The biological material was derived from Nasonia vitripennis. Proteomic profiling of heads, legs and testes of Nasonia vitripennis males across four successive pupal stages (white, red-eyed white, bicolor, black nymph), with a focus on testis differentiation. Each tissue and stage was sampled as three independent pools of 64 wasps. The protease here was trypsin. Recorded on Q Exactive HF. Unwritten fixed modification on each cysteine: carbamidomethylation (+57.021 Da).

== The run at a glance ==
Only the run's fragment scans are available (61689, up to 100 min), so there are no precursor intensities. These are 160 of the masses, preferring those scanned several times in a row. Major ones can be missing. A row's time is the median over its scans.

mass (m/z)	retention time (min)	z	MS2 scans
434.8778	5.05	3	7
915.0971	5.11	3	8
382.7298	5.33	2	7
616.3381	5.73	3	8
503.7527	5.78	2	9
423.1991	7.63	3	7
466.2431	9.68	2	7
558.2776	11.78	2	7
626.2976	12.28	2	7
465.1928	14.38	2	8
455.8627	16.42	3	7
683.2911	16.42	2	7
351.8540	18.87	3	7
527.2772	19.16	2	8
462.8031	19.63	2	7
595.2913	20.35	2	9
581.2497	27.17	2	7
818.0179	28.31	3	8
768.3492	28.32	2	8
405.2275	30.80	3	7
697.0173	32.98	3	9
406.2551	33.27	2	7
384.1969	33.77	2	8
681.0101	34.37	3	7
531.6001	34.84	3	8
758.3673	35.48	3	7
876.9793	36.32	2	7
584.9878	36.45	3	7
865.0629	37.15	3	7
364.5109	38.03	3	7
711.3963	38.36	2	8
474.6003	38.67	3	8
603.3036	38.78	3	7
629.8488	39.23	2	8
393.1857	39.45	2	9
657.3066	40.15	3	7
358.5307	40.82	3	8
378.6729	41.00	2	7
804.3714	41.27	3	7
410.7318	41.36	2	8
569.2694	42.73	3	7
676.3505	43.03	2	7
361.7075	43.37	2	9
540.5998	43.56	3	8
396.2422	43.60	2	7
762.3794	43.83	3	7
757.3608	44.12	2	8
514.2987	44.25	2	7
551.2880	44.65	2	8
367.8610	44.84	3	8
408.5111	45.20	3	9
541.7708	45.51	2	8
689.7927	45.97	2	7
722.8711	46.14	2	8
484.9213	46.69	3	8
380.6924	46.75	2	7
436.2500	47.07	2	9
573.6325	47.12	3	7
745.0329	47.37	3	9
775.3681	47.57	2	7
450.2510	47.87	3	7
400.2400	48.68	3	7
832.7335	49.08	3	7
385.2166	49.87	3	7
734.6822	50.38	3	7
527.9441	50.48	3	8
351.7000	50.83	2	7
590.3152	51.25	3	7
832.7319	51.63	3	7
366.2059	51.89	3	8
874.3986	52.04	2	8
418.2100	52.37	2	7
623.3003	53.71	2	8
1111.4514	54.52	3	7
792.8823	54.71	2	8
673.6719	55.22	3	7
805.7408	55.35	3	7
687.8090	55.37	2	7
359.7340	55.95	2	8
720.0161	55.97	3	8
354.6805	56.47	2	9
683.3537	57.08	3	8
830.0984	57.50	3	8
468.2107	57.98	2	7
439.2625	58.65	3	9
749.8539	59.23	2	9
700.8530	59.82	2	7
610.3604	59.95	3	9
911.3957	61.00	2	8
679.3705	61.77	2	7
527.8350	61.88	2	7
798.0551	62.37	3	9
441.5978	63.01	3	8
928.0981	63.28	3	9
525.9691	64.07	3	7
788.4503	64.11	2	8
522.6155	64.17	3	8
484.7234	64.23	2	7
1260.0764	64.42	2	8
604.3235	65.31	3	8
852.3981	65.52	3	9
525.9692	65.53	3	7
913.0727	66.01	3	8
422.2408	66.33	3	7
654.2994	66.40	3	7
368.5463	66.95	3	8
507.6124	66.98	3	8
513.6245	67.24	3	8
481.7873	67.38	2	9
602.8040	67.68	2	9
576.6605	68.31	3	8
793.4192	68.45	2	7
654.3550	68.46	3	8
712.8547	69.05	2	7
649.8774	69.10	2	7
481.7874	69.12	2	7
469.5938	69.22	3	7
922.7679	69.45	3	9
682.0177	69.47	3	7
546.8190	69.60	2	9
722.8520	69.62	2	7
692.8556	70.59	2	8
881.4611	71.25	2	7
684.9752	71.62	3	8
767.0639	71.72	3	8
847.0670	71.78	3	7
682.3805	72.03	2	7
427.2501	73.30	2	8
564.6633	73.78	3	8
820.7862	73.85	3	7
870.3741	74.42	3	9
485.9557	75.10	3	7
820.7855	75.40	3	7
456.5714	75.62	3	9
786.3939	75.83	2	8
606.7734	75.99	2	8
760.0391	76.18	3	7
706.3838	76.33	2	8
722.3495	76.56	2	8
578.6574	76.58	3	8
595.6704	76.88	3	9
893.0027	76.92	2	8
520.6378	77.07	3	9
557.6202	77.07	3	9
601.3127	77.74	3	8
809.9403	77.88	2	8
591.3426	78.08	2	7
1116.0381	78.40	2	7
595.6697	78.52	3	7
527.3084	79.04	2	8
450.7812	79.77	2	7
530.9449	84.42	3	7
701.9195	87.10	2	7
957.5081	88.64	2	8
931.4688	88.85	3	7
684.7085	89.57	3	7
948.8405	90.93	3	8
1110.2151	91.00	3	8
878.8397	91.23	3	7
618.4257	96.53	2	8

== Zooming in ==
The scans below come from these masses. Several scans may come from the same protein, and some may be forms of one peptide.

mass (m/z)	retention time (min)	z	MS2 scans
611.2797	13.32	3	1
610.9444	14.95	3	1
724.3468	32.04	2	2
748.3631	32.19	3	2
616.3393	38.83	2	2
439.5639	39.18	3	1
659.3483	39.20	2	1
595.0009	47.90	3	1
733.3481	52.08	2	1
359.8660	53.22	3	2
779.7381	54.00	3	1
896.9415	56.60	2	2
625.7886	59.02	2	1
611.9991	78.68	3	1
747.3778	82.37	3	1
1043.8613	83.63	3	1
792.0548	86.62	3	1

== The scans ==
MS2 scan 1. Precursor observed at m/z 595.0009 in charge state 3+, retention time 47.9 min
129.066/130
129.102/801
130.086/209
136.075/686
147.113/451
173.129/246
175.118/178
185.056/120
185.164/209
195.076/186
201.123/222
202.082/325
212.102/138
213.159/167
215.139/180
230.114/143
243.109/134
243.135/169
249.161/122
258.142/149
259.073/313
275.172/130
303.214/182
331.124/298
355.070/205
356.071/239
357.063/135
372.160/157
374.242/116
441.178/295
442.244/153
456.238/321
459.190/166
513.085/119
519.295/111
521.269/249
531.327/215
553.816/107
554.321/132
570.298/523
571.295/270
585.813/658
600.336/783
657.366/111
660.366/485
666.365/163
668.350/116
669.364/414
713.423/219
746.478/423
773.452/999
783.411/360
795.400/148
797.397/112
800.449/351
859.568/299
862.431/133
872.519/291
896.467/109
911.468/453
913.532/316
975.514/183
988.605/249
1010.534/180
Peptide candidates:
  GRIDQVNQVLELDRK	99%
Fragment ions:
y6	773.45
y1-H2O	129.10
b5	570.30
y5	660.37
b8	911.47
y1	147.11
b6	669.36
b7	783.41
b8²⁺	456.24
y7	872.52
y4	531.33
y1-NH3	130.09
y2	303.21
b9	1010.53
b4	442.24

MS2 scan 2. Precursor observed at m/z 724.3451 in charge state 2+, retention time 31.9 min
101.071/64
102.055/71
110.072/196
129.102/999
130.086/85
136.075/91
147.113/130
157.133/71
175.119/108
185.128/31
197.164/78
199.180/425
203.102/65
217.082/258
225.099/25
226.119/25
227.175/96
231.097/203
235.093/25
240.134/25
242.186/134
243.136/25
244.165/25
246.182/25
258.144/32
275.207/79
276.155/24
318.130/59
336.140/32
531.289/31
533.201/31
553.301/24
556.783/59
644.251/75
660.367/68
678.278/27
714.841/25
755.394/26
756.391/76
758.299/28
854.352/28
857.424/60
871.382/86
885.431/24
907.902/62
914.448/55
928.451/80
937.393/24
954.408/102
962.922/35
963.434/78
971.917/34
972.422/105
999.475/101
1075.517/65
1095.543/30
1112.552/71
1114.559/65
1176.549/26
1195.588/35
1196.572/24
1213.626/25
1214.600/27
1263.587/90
Peptide candidates:
  KIPSTDQDNLTES	90%
Fragment ions:
y2-H2O	217.08
b2	242.19
b9	999.48
b10	1112.55
imm. E	102.06
imm. Q	101.07
y3-H2O	318.13
b10²⁺	556.78
b11-H2O	1195.59
y3	336.14
y2	235.09
b8	885.43
b11-NH3	1196.57

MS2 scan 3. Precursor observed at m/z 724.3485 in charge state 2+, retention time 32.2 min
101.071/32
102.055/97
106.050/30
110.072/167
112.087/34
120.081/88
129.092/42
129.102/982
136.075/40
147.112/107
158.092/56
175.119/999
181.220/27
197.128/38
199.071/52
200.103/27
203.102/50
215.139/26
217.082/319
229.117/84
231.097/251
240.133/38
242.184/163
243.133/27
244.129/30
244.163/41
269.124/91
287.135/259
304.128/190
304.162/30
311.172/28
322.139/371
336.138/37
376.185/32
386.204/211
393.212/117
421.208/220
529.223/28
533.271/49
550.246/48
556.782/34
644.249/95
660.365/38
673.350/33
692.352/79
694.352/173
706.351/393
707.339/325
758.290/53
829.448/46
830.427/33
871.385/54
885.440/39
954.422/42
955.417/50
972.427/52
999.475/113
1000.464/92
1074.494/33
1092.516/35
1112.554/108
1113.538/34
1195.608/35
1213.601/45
Same precursor as scan 2 and at about the same time. Recurring here: that scan's b2, b8, b9, b10, b10²⁺ and y3.
Peptide candidates:
  KIPSTDQDNLTES	90%
Fragment ions:
y2-H2O	217.08
b2	242.18
b9	999.48
b10	1112.55
imm. E	102.06
b11	1213.60
b8	885.44
y3	336.14
b11-H2O	1195.61
b10²⁺	556.78
imm. Q	101.07
y1	106.05

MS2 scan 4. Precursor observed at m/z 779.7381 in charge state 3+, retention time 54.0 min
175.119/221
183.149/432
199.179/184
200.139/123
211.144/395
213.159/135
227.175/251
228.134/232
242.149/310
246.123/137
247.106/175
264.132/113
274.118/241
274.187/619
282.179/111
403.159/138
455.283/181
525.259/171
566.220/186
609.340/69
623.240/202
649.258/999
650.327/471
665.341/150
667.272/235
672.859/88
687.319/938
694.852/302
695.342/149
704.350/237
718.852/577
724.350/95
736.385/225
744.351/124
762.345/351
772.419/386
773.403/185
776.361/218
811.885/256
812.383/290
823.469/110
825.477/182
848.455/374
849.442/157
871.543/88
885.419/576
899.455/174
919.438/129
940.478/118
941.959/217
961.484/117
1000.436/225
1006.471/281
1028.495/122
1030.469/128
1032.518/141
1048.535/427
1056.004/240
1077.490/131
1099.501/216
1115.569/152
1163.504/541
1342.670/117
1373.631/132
Peptide candidates:
  LQGVEDPKKGSGLEYAYIDVR	90%
Fragment ions:
y2	274.19
y19²⁺	1048.54
y15²⁺	848.46
b2	242.15
y1	175.12
y7	899.46
b8-H2O	849.44
b19²⁺	1032.52
y8	1028.50
y17-H2O²⁺	961.48
y12	1342.67

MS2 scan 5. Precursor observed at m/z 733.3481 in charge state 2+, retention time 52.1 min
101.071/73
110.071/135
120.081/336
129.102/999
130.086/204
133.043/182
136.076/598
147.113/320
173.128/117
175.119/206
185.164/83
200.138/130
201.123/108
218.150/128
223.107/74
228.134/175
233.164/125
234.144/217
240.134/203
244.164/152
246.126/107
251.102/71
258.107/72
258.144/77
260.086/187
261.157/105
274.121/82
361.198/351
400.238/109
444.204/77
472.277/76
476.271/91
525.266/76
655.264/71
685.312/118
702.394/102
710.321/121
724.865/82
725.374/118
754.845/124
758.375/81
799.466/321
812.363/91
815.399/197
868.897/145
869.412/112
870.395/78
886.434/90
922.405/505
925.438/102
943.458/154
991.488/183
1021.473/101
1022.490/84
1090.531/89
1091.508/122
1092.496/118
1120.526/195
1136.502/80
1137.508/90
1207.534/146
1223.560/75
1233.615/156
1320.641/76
Peptide candidates: no reliable match
Several fragments fit a peptide of similar m/z: LNLDRYTDELSK/2 at m/z 733.88, with y1 147.11, b2 228.13, y2 234.14, y4 476.27, b8 991.49, b9 1120.53, b10 1233.62, b11 1320.64

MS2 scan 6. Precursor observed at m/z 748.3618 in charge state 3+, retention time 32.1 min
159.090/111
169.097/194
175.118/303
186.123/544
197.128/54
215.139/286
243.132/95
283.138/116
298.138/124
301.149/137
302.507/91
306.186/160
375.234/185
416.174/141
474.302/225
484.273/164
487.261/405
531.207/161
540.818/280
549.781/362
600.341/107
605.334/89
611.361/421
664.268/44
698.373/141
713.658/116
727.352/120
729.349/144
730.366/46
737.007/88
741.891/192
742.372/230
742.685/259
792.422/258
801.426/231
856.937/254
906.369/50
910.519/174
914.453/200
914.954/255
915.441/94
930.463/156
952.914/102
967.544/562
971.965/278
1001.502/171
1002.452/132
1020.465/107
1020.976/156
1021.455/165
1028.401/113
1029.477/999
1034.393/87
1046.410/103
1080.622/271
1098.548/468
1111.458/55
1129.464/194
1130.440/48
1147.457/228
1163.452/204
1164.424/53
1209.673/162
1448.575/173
Peptide candidates:
  GKDDDETSWELGGNKHVTVR	99%
Fragment ions:
y18²⁺	1029.48
y9	967.54
b2	186.12
y5	611.36
y1	175.12
int. EL-CO	215.14
y10²⁺	540.82
y17²⁺	971.97
y10	1080.62
p-NH3³⁺	742.69
y14²⁺	792.42
y16²⁺ M+1	914.95
y15²⁺	856.94
y4	474.30
b10	1163.45
y16²⁺	914.45
b2-NH3	169.10
y13²⁺	741.89
y3	375.23
y8	910.52
y9²⁺	484.27
y11	1209.67
b5	531.21
y5²⁺	306.19
y18-NH3²⁺	1020.98
y19³⁺	729.35
y12²⁺	698.37
b4	416.17
b3	301.15
b3-H2O	283.14
imm. W	159.09
y18-H2O²⁺	1020.47
int. EL	243.13
y11²⁺	605.33
b9	1034.39

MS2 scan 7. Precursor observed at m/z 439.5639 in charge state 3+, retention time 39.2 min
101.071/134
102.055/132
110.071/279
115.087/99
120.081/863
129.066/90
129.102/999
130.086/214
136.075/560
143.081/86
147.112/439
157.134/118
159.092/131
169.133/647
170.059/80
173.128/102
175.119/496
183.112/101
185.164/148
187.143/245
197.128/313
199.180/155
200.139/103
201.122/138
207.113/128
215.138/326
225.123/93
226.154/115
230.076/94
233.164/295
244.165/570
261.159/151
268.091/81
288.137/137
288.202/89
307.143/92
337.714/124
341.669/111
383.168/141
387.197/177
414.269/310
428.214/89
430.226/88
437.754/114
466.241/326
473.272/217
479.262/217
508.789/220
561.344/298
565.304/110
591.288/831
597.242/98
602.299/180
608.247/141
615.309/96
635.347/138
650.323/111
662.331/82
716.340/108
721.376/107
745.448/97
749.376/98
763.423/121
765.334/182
Peptide candidates:
  NDAAAELDRITK	90%
Fragment ions:
y1-H2O	129.10
y1	147.11
y9²⁺	508.79
y8²⁺	473.27
y1-NH3	130.09
imm. E	102.06
y7²⁺	437.75
y6	745.45
b2	230.08
Probably co-isolated: FRPSNFVYQR/3 at m/z 438.56, with y1 175.12, y3 466.24, y4 565.30, b5 602.30, b6 749.38

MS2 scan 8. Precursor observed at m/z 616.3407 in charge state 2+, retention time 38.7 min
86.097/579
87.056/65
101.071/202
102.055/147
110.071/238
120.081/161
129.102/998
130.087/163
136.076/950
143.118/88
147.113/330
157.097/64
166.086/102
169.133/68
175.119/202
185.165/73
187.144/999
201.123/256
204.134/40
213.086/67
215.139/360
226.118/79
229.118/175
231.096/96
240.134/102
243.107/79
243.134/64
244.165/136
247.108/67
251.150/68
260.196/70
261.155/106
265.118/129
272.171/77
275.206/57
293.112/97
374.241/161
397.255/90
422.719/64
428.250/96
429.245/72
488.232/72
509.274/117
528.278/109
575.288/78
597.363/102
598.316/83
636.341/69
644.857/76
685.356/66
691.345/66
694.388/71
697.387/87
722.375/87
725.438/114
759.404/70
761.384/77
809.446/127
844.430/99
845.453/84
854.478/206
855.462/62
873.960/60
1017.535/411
Peptide candidates:
  TLYEQSLHIK	99%
Fragment ions:
a2	187.14
y1-H2O	129.10
imm. Y	136.08
imm. L/I	86.10
y8	1017.54
b2	215.14
y1	147.11
int. SL	201.12
imm. H	110.07
y7	854.48
imm. Q	101.07
y1-NH3	130.09
imm. E	102.06
int. YE-CO	265.12
y8²⁺	509.27
y6	725.44
y5	597.36
int. YE	293.11
y3	397.26
y2	260.20
int. LH	251.15

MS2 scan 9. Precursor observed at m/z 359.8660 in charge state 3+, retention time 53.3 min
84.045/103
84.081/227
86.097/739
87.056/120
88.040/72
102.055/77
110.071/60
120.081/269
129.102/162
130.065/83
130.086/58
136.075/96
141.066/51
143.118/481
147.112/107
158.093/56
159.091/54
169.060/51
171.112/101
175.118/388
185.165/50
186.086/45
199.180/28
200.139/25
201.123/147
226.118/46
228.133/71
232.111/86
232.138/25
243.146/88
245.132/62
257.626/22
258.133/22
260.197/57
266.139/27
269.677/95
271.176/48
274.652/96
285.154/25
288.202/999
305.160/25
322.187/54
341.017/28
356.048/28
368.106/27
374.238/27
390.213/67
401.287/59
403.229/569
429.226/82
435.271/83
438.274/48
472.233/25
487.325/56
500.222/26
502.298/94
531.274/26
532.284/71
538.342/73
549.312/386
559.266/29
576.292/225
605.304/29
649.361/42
Peptide candidates:
  NKWFVDIR	99%
Fragment ions:
y2	288.20
imm. L/I	86.10
y3	403.23
y1	175.12
imm. F	120.08
imm. K-NH3	84.08
b4	576.29
a1	87.06
y4	502.30
b2	243.15
b3	429.23
imm. D	88.04
y1-NH3	158.09
imm. W	159.09
y2-NH3	271.18
b2-NH3	226.12
y5	649.36
b4-NH3	559.27

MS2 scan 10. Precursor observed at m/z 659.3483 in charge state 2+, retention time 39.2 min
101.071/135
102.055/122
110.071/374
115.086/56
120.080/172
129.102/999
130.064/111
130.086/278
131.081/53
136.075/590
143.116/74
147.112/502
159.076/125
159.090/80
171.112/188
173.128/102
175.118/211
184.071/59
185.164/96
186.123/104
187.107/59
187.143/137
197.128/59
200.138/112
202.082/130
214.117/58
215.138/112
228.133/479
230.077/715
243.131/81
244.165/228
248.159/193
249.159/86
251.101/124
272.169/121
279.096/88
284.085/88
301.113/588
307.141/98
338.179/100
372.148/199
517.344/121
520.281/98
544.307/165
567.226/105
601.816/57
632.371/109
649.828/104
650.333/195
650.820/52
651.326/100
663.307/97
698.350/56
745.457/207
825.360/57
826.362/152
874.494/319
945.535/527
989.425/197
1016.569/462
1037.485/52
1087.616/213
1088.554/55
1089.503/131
Peptide candidates:
  NDAAAELDRITK via the M+1 peak	99%
Fragment ions:
y1-H2O	129.10
b2	230.08
b3	301.11
y8	945.54
y1	147.11
y9	1016.57
y7	874.49
y1-NH3	130.09
y10	1087.62
y6	745.46
b4	372.15
p-NH3²⁺	650.33
y2	248.16
y10²⁺	544.31
int. IT-CO	187.14
a2	202.08
imm. E	102.06
y4	517.34
int. IT	215.14
y5	632.37
b3-NH3	284.09
int. EL	243.13
int. IT-H2O	197.13
int. AAA	214.12
y11²⁺	601.82

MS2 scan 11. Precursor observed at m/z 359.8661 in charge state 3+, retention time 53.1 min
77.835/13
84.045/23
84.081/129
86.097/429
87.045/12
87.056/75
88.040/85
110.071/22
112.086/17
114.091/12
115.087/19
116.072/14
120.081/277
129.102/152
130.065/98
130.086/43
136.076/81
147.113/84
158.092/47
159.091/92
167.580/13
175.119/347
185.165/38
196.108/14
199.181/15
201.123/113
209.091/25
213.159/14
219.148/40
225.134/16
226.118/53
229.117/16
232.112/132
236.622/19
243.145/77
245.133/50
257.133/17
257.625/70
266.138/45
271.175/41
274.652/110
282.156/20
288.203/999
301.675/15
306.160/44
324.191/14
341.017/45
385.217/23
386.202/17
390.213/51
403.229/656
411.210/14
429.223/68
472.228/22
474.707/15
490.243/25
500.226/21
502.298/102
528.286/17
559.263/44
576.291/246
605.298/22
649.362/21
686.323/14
The same precursor as scan 9 and at about the same time. Shared peaks include scan 9's b2, b3, b4, y1, y2, y3, y4 and y5.
Peptide candidates:
  NKWFVDIR	99%
Fragment ions:
y2	288.20
y3	403.23
imm. L/I	86.10
y1	175.12
imm. F	120.08
b4	576.29
imm. K-NH3	84.08
int. DI-CO	201.12
y4	502.30
imm. W	159.09
imm. D	88.04
b2	243.15
a1	87.06
b3	429.22
b2-NH3	226.12
y1-NH3	158.09
b4-NH3	559.26
y2-NH3	271.18
y3-H2O	385.22
y5	649.36
imm. R-NH3	112.09
y3-NH3	386.20
b2-H2O	225.13
int. DI	229.12
b3-H2O	411.21

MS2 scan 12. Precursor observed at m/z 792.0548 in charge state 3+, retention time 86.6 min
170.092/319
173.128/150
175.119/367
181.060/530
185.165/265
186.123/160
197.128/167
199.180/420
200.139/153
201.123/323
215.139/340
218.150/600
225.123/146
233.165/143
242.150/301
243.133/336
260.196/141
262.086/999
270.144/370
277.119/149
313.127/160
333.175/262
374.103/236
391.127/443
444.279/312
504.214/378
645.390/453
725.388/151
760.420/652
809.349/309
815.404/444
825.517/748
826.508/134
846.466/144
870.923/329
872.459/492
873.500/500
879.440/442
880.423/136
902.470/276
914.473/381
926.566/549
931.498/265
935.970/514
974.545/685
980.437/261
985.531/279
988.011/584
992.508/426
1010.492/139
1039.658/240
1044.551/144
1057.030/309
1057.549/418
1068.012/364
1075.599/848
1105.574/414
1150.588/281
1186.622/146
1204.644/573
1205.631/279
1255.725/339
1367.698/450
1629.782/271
Peptide candidates:
  NM(ox)ELLQDFYETTLDALKDAK	99%
Fragment ions:
b2	262.09
y10	1075.60
y9	974.55
y7	760.42
y2	218.15
y11	1204.64
y16²⁺	935.97
y8	873.50
y6	645.39
y12	1367.70
y14²⁺	815.40
b3	391.13
y15²⁺	879.44
y17²⁺	992.51
b4	504.21
int. TL	215.14
int. EL	243.13
y15-NH3²⁺	870.92
y2-NH3	201.12
y18²⁺	1057.03
int. LQ	242.15
y14	1629.78
y3	333.18
b3-NH3	374.10
int. TL-H2O	197.13
y2-H2O	200.14
int. EL-H2O	225.12
y11-H2O	1186.62

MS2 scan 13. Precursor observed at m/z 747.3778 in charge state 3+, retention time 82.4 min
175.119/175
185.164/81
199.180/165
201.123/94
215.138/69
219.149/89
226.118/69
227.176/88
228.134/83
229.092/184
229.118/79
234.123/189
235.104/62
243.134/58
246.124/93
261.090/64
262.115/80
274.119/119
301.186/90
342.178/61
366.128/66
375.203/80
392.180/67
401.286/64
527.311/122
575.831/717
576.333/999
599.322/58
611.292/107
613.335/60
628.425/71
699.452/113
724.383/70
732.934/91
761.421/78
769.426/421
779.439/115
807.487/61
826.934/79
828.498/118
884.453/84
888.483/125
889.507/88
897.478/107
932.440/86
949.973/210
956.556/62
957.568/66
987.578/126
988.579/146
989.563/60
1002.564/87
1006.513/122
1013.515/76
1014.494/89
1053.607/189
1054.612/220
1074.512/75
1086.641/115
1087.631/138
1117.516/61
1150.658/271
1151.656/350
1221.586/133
Peptide candidates:
  NNIMDDPFIREHIEDLLR	90%
Fragment ions:
y12²⁺	769.43
y15²⁺	949.97
b2	229.09
y1	175.12
y16²⁺	1006.51
y14²⁺	884.45
y13²⁺	826.93
y3	401.29
b3	342.18

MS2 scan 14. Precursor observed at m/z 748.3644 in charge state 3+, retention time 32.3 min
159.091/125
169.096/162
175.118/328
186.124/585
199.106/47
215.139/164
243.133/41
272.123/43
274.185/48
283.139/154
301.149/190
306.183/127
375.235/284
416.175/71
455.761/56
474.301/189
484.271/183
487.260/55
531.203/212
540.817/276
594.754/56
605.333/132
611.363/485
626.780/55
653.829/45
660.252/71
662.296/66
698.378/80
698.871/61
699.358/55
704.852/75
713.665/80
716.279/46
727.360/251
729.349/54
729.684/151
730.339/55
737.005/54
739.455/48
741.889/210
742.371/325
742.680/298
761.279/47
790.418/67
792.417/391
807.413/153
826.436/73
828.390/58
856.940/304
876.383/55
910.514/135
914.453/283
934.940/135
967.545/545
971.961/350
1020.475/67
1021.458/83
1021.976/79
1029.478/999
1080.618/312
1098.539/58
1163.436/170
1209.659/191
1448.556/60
The same precursor as scan 6 and at about the same time. Recurring here: that scan's y12²⁺, y13²⁺, y14²⁺, y15²⁺, y16²⁺, y17²⁺, y18²⁺ and y19³⁺.
Peptide candidates:
  GKDDDETSWELGGNKHVTVR	99%
Fragment ions:
y18²⁺	1029.48
b2	186.12
y9	967.55
y5	611.36
y14²⁺	792.42
y17²⁺	971.96
y1	175.12
p-H2O³⁺	742.37
y10	1080.62
y15²⁺	856.94
p-NH3³⁺	742.68
y3	375.24
y16²⁺	914.45
y10²⁺	540.82
b5	531.20
y13²⁺	741.89
y11	1209.66
b3	301.15
y4	474.30
y9²⁺	484.27
b10	1163.44
int. EL-CO	215.14
b2-NH3	169.10
b3-H2O	283.14
y8	910.51
b17²⁺	934.94
y11²⁺	605.33
y5²⁺	306.18
imm. W	159.09
y12²⁺	698.38
b6	660.25
b4	416.18
y18-H2O²⁺	1020.48
y8²⁺	455.76
b16-H2O²⁺	876.38
y19³⁺	729.35
y6	739.46
y2	274.19
int. EL	243.13

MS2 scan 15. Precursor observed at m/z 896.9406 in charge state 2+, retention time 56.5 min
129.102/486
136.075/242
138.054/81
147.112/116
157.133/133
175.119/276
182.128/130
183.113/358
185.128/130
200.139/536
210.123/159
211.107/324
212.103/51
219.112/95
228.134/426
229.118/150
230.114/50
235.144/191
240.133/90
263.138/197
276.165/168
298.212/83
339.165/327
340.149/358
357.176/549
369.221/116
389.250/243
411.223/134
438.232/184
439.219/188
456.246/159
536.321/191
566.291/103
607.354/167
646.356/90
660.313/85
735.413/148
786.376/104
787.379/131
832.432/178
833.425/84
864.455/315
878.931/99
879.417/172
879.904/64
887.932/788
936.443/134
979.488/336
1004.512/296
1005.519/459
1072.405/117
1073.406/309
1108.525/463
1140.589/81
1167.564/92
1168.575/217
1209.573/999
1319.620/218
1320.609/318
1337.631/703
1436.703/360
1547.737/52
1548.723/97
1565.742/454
Peptide candidates:
  QVEVQTEDEQAFLTR	99%
Fragment ions:
y10	1209.57
p-H2O²⁺	887.93
y11	1337.63
b3	357.18
a2	200.14
y9	1108.53
y13	1565.74
b2	228.13
y12	1436.70
b3-NH3	340.15
y8	979.49
b3-H2O	339.17
b2-NH3	211.11
y11-NH3	1320.61
y7	864.46
y1	175.12
y3	389.25
y11-H2O	1319.62
y4	536.32
b4-NH3	439.22
b4-H2O	438.23
y2	276.17
y5	607.35
b2-H2O	210.12
b4	456.25
int. VE	229.12
y6	735.41
b5-H2O	566.29
y13-NH3	1548.72
int. AF	219.11
y11-H2O²⁺	660.31
y13-H2O	1547.74
int. QT-H2O	212.10
int. QT	230.11

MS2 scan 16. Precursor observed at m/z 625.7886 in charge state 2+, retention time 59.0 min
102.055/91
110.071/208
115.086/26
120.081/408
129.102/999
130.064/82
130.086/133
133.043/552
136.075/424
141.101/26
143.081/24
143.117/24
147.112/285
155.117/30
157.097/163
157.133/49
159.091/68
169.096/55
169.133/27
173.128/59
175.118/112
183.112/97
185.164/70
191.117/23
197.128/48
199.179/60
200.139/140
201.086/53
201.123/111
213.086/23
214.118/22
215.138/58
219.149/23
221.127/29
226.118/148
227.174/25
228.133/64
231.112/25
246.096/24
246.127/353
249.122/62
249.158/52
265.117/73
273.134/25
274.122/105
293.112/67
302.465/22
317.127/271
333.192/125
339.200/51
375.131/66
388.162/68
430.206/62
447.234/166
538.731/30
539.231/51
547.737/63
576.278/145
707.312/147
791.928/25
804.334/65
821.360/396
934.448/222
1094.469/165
Peptide candidates:
  GVCLNMENWK	99%
Fragment ions:
a2	129.10
imm. C(cam)	133.04
y6	821.36
int. CL-CO	246.13
y1	147.11
b3	317.13
y7	934.45
y3	447.23
y8	1094.47
b2	157.10
y5	707.31
y4	576.28
int. LN-CO	200.14
y1-NH3	130.09
y2	333.19
int. CL	274.12
imm. E	102.06
imm. W	159.09
int. CLN	388.16
int. NME	375.13
b7	804.33
int. LN	228.13
y8²⁺	547.74
b4	430.21
y8-NH3²⁺	539.23
y8-H2O²⁺	538.73

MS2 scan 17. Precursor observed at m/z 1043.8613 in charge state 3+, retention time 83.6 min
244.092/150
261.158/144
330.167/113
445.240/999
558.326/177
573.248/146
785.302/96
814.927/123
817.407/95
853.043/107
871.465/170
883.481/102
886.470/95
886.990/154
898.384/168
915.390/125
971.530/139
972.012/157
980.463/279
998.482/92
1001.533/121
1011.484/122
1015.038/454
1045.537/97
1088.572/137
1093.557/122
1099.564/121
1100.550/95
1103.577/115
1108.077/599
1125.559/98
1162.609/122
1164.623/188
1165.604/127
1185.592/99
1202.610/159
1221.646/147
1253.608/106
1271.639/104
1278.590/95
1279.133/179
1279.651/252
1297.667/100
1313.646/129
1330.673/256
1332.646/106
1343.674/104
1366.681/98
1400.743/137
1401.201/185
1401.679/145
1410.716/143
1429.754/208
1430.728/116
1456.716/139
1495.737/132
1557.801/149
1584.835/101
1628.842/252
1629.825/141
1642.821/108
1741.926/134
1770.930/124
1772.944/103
Peptide candidates:
  SLENEDNLWSSILAQVQNSSNNKLPSNK	90%
Fragment ions:
y4	445.24
y20²⁺	1108.08
y19²⁺	1015.04
y12	1330.67
y15	1628.84
y13	1429.75
y21²⁺	1164.62
y5	558.33
y16²⁺	871.47
b8-NH3	898.38
y11	1202.61
int. EN	244.09
y14	1557.80
y22²⁺	1221.65
b5	573.25
y2	261.16
y18²⁺	971.53
y26-NH3²⁺	1456.72
y10	1088.57
y16	1741.93
y12-NH3	1313.65
y15²⁺	814.93
y20-NH3²⁺	1099.56
y9	1001.53
b3	330.17
y24²⁺	1343.67
y11-NH3	1185.59
b7-NH3	785.30

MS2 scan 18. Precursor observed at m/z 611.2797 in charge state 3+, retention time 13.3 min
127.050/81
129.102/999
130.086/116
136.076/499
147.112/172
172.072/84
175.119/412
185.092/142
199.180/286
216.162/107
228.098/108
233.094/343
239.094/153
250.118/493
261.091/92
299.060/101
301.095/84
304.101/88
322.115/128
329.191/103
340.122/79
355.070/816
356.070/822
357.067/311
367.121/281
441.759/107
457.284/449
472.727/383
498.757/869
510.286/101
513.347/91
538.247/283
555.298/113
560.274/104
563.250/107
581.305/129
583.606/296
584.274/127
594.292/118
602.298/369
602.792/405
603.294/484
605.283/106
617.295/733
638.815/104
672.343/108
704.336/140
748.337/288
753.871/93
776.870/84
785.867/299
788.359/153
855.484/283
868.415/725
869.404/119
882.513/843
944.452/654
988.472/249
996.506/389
Peptide candidates:
  EMYMDKDGEM(ox)KPGRK via the M+1 peak	90%
Fragment ions:
y1-H2O	129.10
imm. Y	136.08
y4	457.28
a2	233.09
y13²⁺	785.87
y1	147.11
y12²⁺	704.34
y10²⁺	581.31
y1-NH3	130.09
y11²⁺	638.82
y13-CH4SO²⁺	753.87
b2	261.09
y13-H2O²⁺	776.87

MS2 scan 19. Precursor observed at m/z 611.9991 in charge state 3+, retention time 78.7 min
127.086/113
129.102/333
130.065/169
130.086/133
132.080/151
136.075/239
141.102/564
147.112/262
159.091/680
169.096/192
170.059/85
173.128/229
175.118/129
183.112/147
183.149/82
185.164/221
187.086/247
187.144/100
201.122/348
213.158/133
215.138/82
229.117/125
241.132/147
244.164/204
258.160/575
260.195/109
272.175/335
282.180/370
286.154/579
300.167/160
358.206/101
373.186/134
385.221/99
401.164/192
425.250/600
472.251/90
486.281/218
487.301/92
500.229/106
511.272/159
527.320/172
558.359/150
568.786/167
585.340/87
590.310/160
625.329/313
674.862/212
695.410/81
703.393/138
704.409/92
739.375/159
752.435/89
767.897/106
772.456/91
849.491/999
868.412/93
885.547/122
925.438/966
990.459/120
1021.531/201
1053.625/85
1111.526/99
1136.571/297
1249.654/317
Peptide candidates:
  LSVWVLDGDPGHANLLK	99%
Fragment ions:
y8	849.49
imm. W	159.09
y8²⁺	425.25
int. VW	286.15
int. VW-CO	258.16
b3-H2O	282.18
b2	201.12
y1-H2O	129.10
y12	1249.65
y12²⁺	625.33
y11	1136.57
y1	147.11
a2	173.13
int. VL-CO	185.16
y13²⁺	674.86
y4²⁺	244.16
y10	1021.53
int. LDGD	401.16
y11²⁺	568.79
y10²⁺	511.27
y5	558.36
b2-H2O	183.11
int. SVW	373.19
int. VL	213.16
y1-NH3	130.09
int. LD	229.12
y2	260.20
y14²⁺	767.90
y3²⁺	187.14
int. VWV	385.22
int. SVWV	472.25
y7	752.44
b5	585.34
y6	695.41
Probably co-isolated: LWGESFFNPK/2 at m/z 612.81, with y3 358.21, y6 739.38, y7 868.41, y8 925.44

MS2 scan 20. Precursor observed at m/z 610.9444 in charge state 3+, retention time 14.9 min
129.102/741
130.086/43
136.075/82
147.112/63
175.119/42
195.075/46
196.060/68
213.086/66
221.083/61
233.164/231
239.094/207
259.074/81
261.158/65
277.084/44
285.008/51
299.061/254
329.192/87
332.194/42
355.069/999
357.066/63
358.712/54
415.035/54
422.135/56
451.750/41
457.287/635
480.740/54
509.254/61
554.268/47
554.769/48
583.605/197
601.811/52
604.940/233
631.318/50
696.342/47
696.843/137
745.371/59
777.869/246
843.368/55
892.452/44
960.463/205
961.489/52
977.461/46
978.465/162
Peptide candidates:
  EM(ox)YMDKDGEMKPGRK	99%
Fragment ions:
y1-H2O	129.10
y4	457.29
y13²⁺	777.87
p-H2O³⁺	604.94
imm. Y	136.08
b2-H2O	259.07
b2-CH4SO	213.09
y1	147.11
y9²⁺	509.25
b3-H2O	422.14
y6²⁺	358.71
y12²⁺	696.34
b2	277.08
y1-NH3	130.09
y8²⁺	451.75

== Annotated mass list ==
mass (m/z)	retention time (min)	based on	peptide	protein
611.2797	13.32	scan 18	EMYMDKDGEM(ox)KPGRK via the M+1 peak	Transcriptional coactivator p15 (PC4) C-terminal domain-containing protein (A0A7M7QT92)
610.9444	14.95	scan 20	EM(ox)YMDKDGEMKPGRK	Transcriptional coactivator p15 (PC4) C-terminal domain-containing protein (A0A7M7QT92)
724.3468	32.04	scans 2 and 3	KIPSTDQDNLTES	Dynein light intermediate chain (A0A7M7G874)
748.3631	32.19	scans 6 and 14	GKDDDETSWELGGNKHVTVR	Transcriptional coactivator p15 (PC4) C-terminal domain-containing protein (A0A7M7QT92)
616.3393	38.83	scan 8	TLYEQSLHIK	COP9 signalosome complex subunit 2 (A0A7M7GLA0)
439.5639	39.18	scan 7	NDAAAELDRITK	Dynein light intermediate chain (A0A7M7G874)
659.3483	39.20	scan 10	NDAAAELDRITK via the M+1 peak	Dynein light intermediate chain (A0A7M7G874)
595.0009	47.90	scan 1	GRIDQVNQVLELDRK	COP9 signalosome complex subunit 2 (A0A7M7GLA0)
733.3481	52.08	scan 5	unknown	-
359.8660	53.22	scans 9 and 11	NKWFVDIR	Transcriptional coactivator p15 (PC4) C-terminal domain-containing protein (A0A7M7QT92)
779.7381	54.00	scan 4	LQGVEDPKKGSGLEYAYIDVR	Dynein light intermediate chain (A0A7M7G874)
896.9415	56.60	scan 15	QVEVQTEDEQAFLTR	Dynein light intermediate chain (A0A7M7G874)
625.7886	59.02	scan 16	GVCLNMENWK	Transcriptional coactivator p15 (PC4) C-terminal domain-containing protein (A0A7M7QT92)
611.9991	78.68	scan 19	LSVWVLDGDPGHANLLK	Dynein light intermediate chain (A0A7M7G874)
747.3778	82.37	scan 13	NNIMDDPFIREHIEDLLR	COP9 signalosome complex subunit 2 (A0A7M7GLA0)
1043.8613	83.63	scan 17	SLENEDNLWSSILAQVQNSSNNKLPSNK	Dynein light intermediate chain (A0A7M7G874)
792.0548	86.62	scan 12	NM(ox)ELLQDFYETTLDALKDAK	COP9 signalosome complex subunit 2 (A0A7M7GLA0)

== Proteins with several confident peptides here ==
- Scans 1, 8, 12 and 13: 4 peptides of COP9 signalosome complex subunit 2 (100120074, A0A7M7GLA0). These scans cover residues 125-144, 217-226, 336-353 and 401-415 of its 444 residues.
- Scans 2, 3, 4, 7, 10, 15, 17 and 19: 6 peptides of Dynein light intermediate chain (100122511, A0A7M7G874). These scans cover residues 23-50, 69-89, 99-115, 352-366, 460-471 and 474-486 of its 486 residues.
- Scans 6, 9, 11, 14, 16, 18 and 20: 4 peptides of Transcriptional coactivator p15 (PC4) C-terminal domain-containing protein (100115748, A0A7M7QT92). These scans cover residues 77-96 and 100-132 of its 150 residues.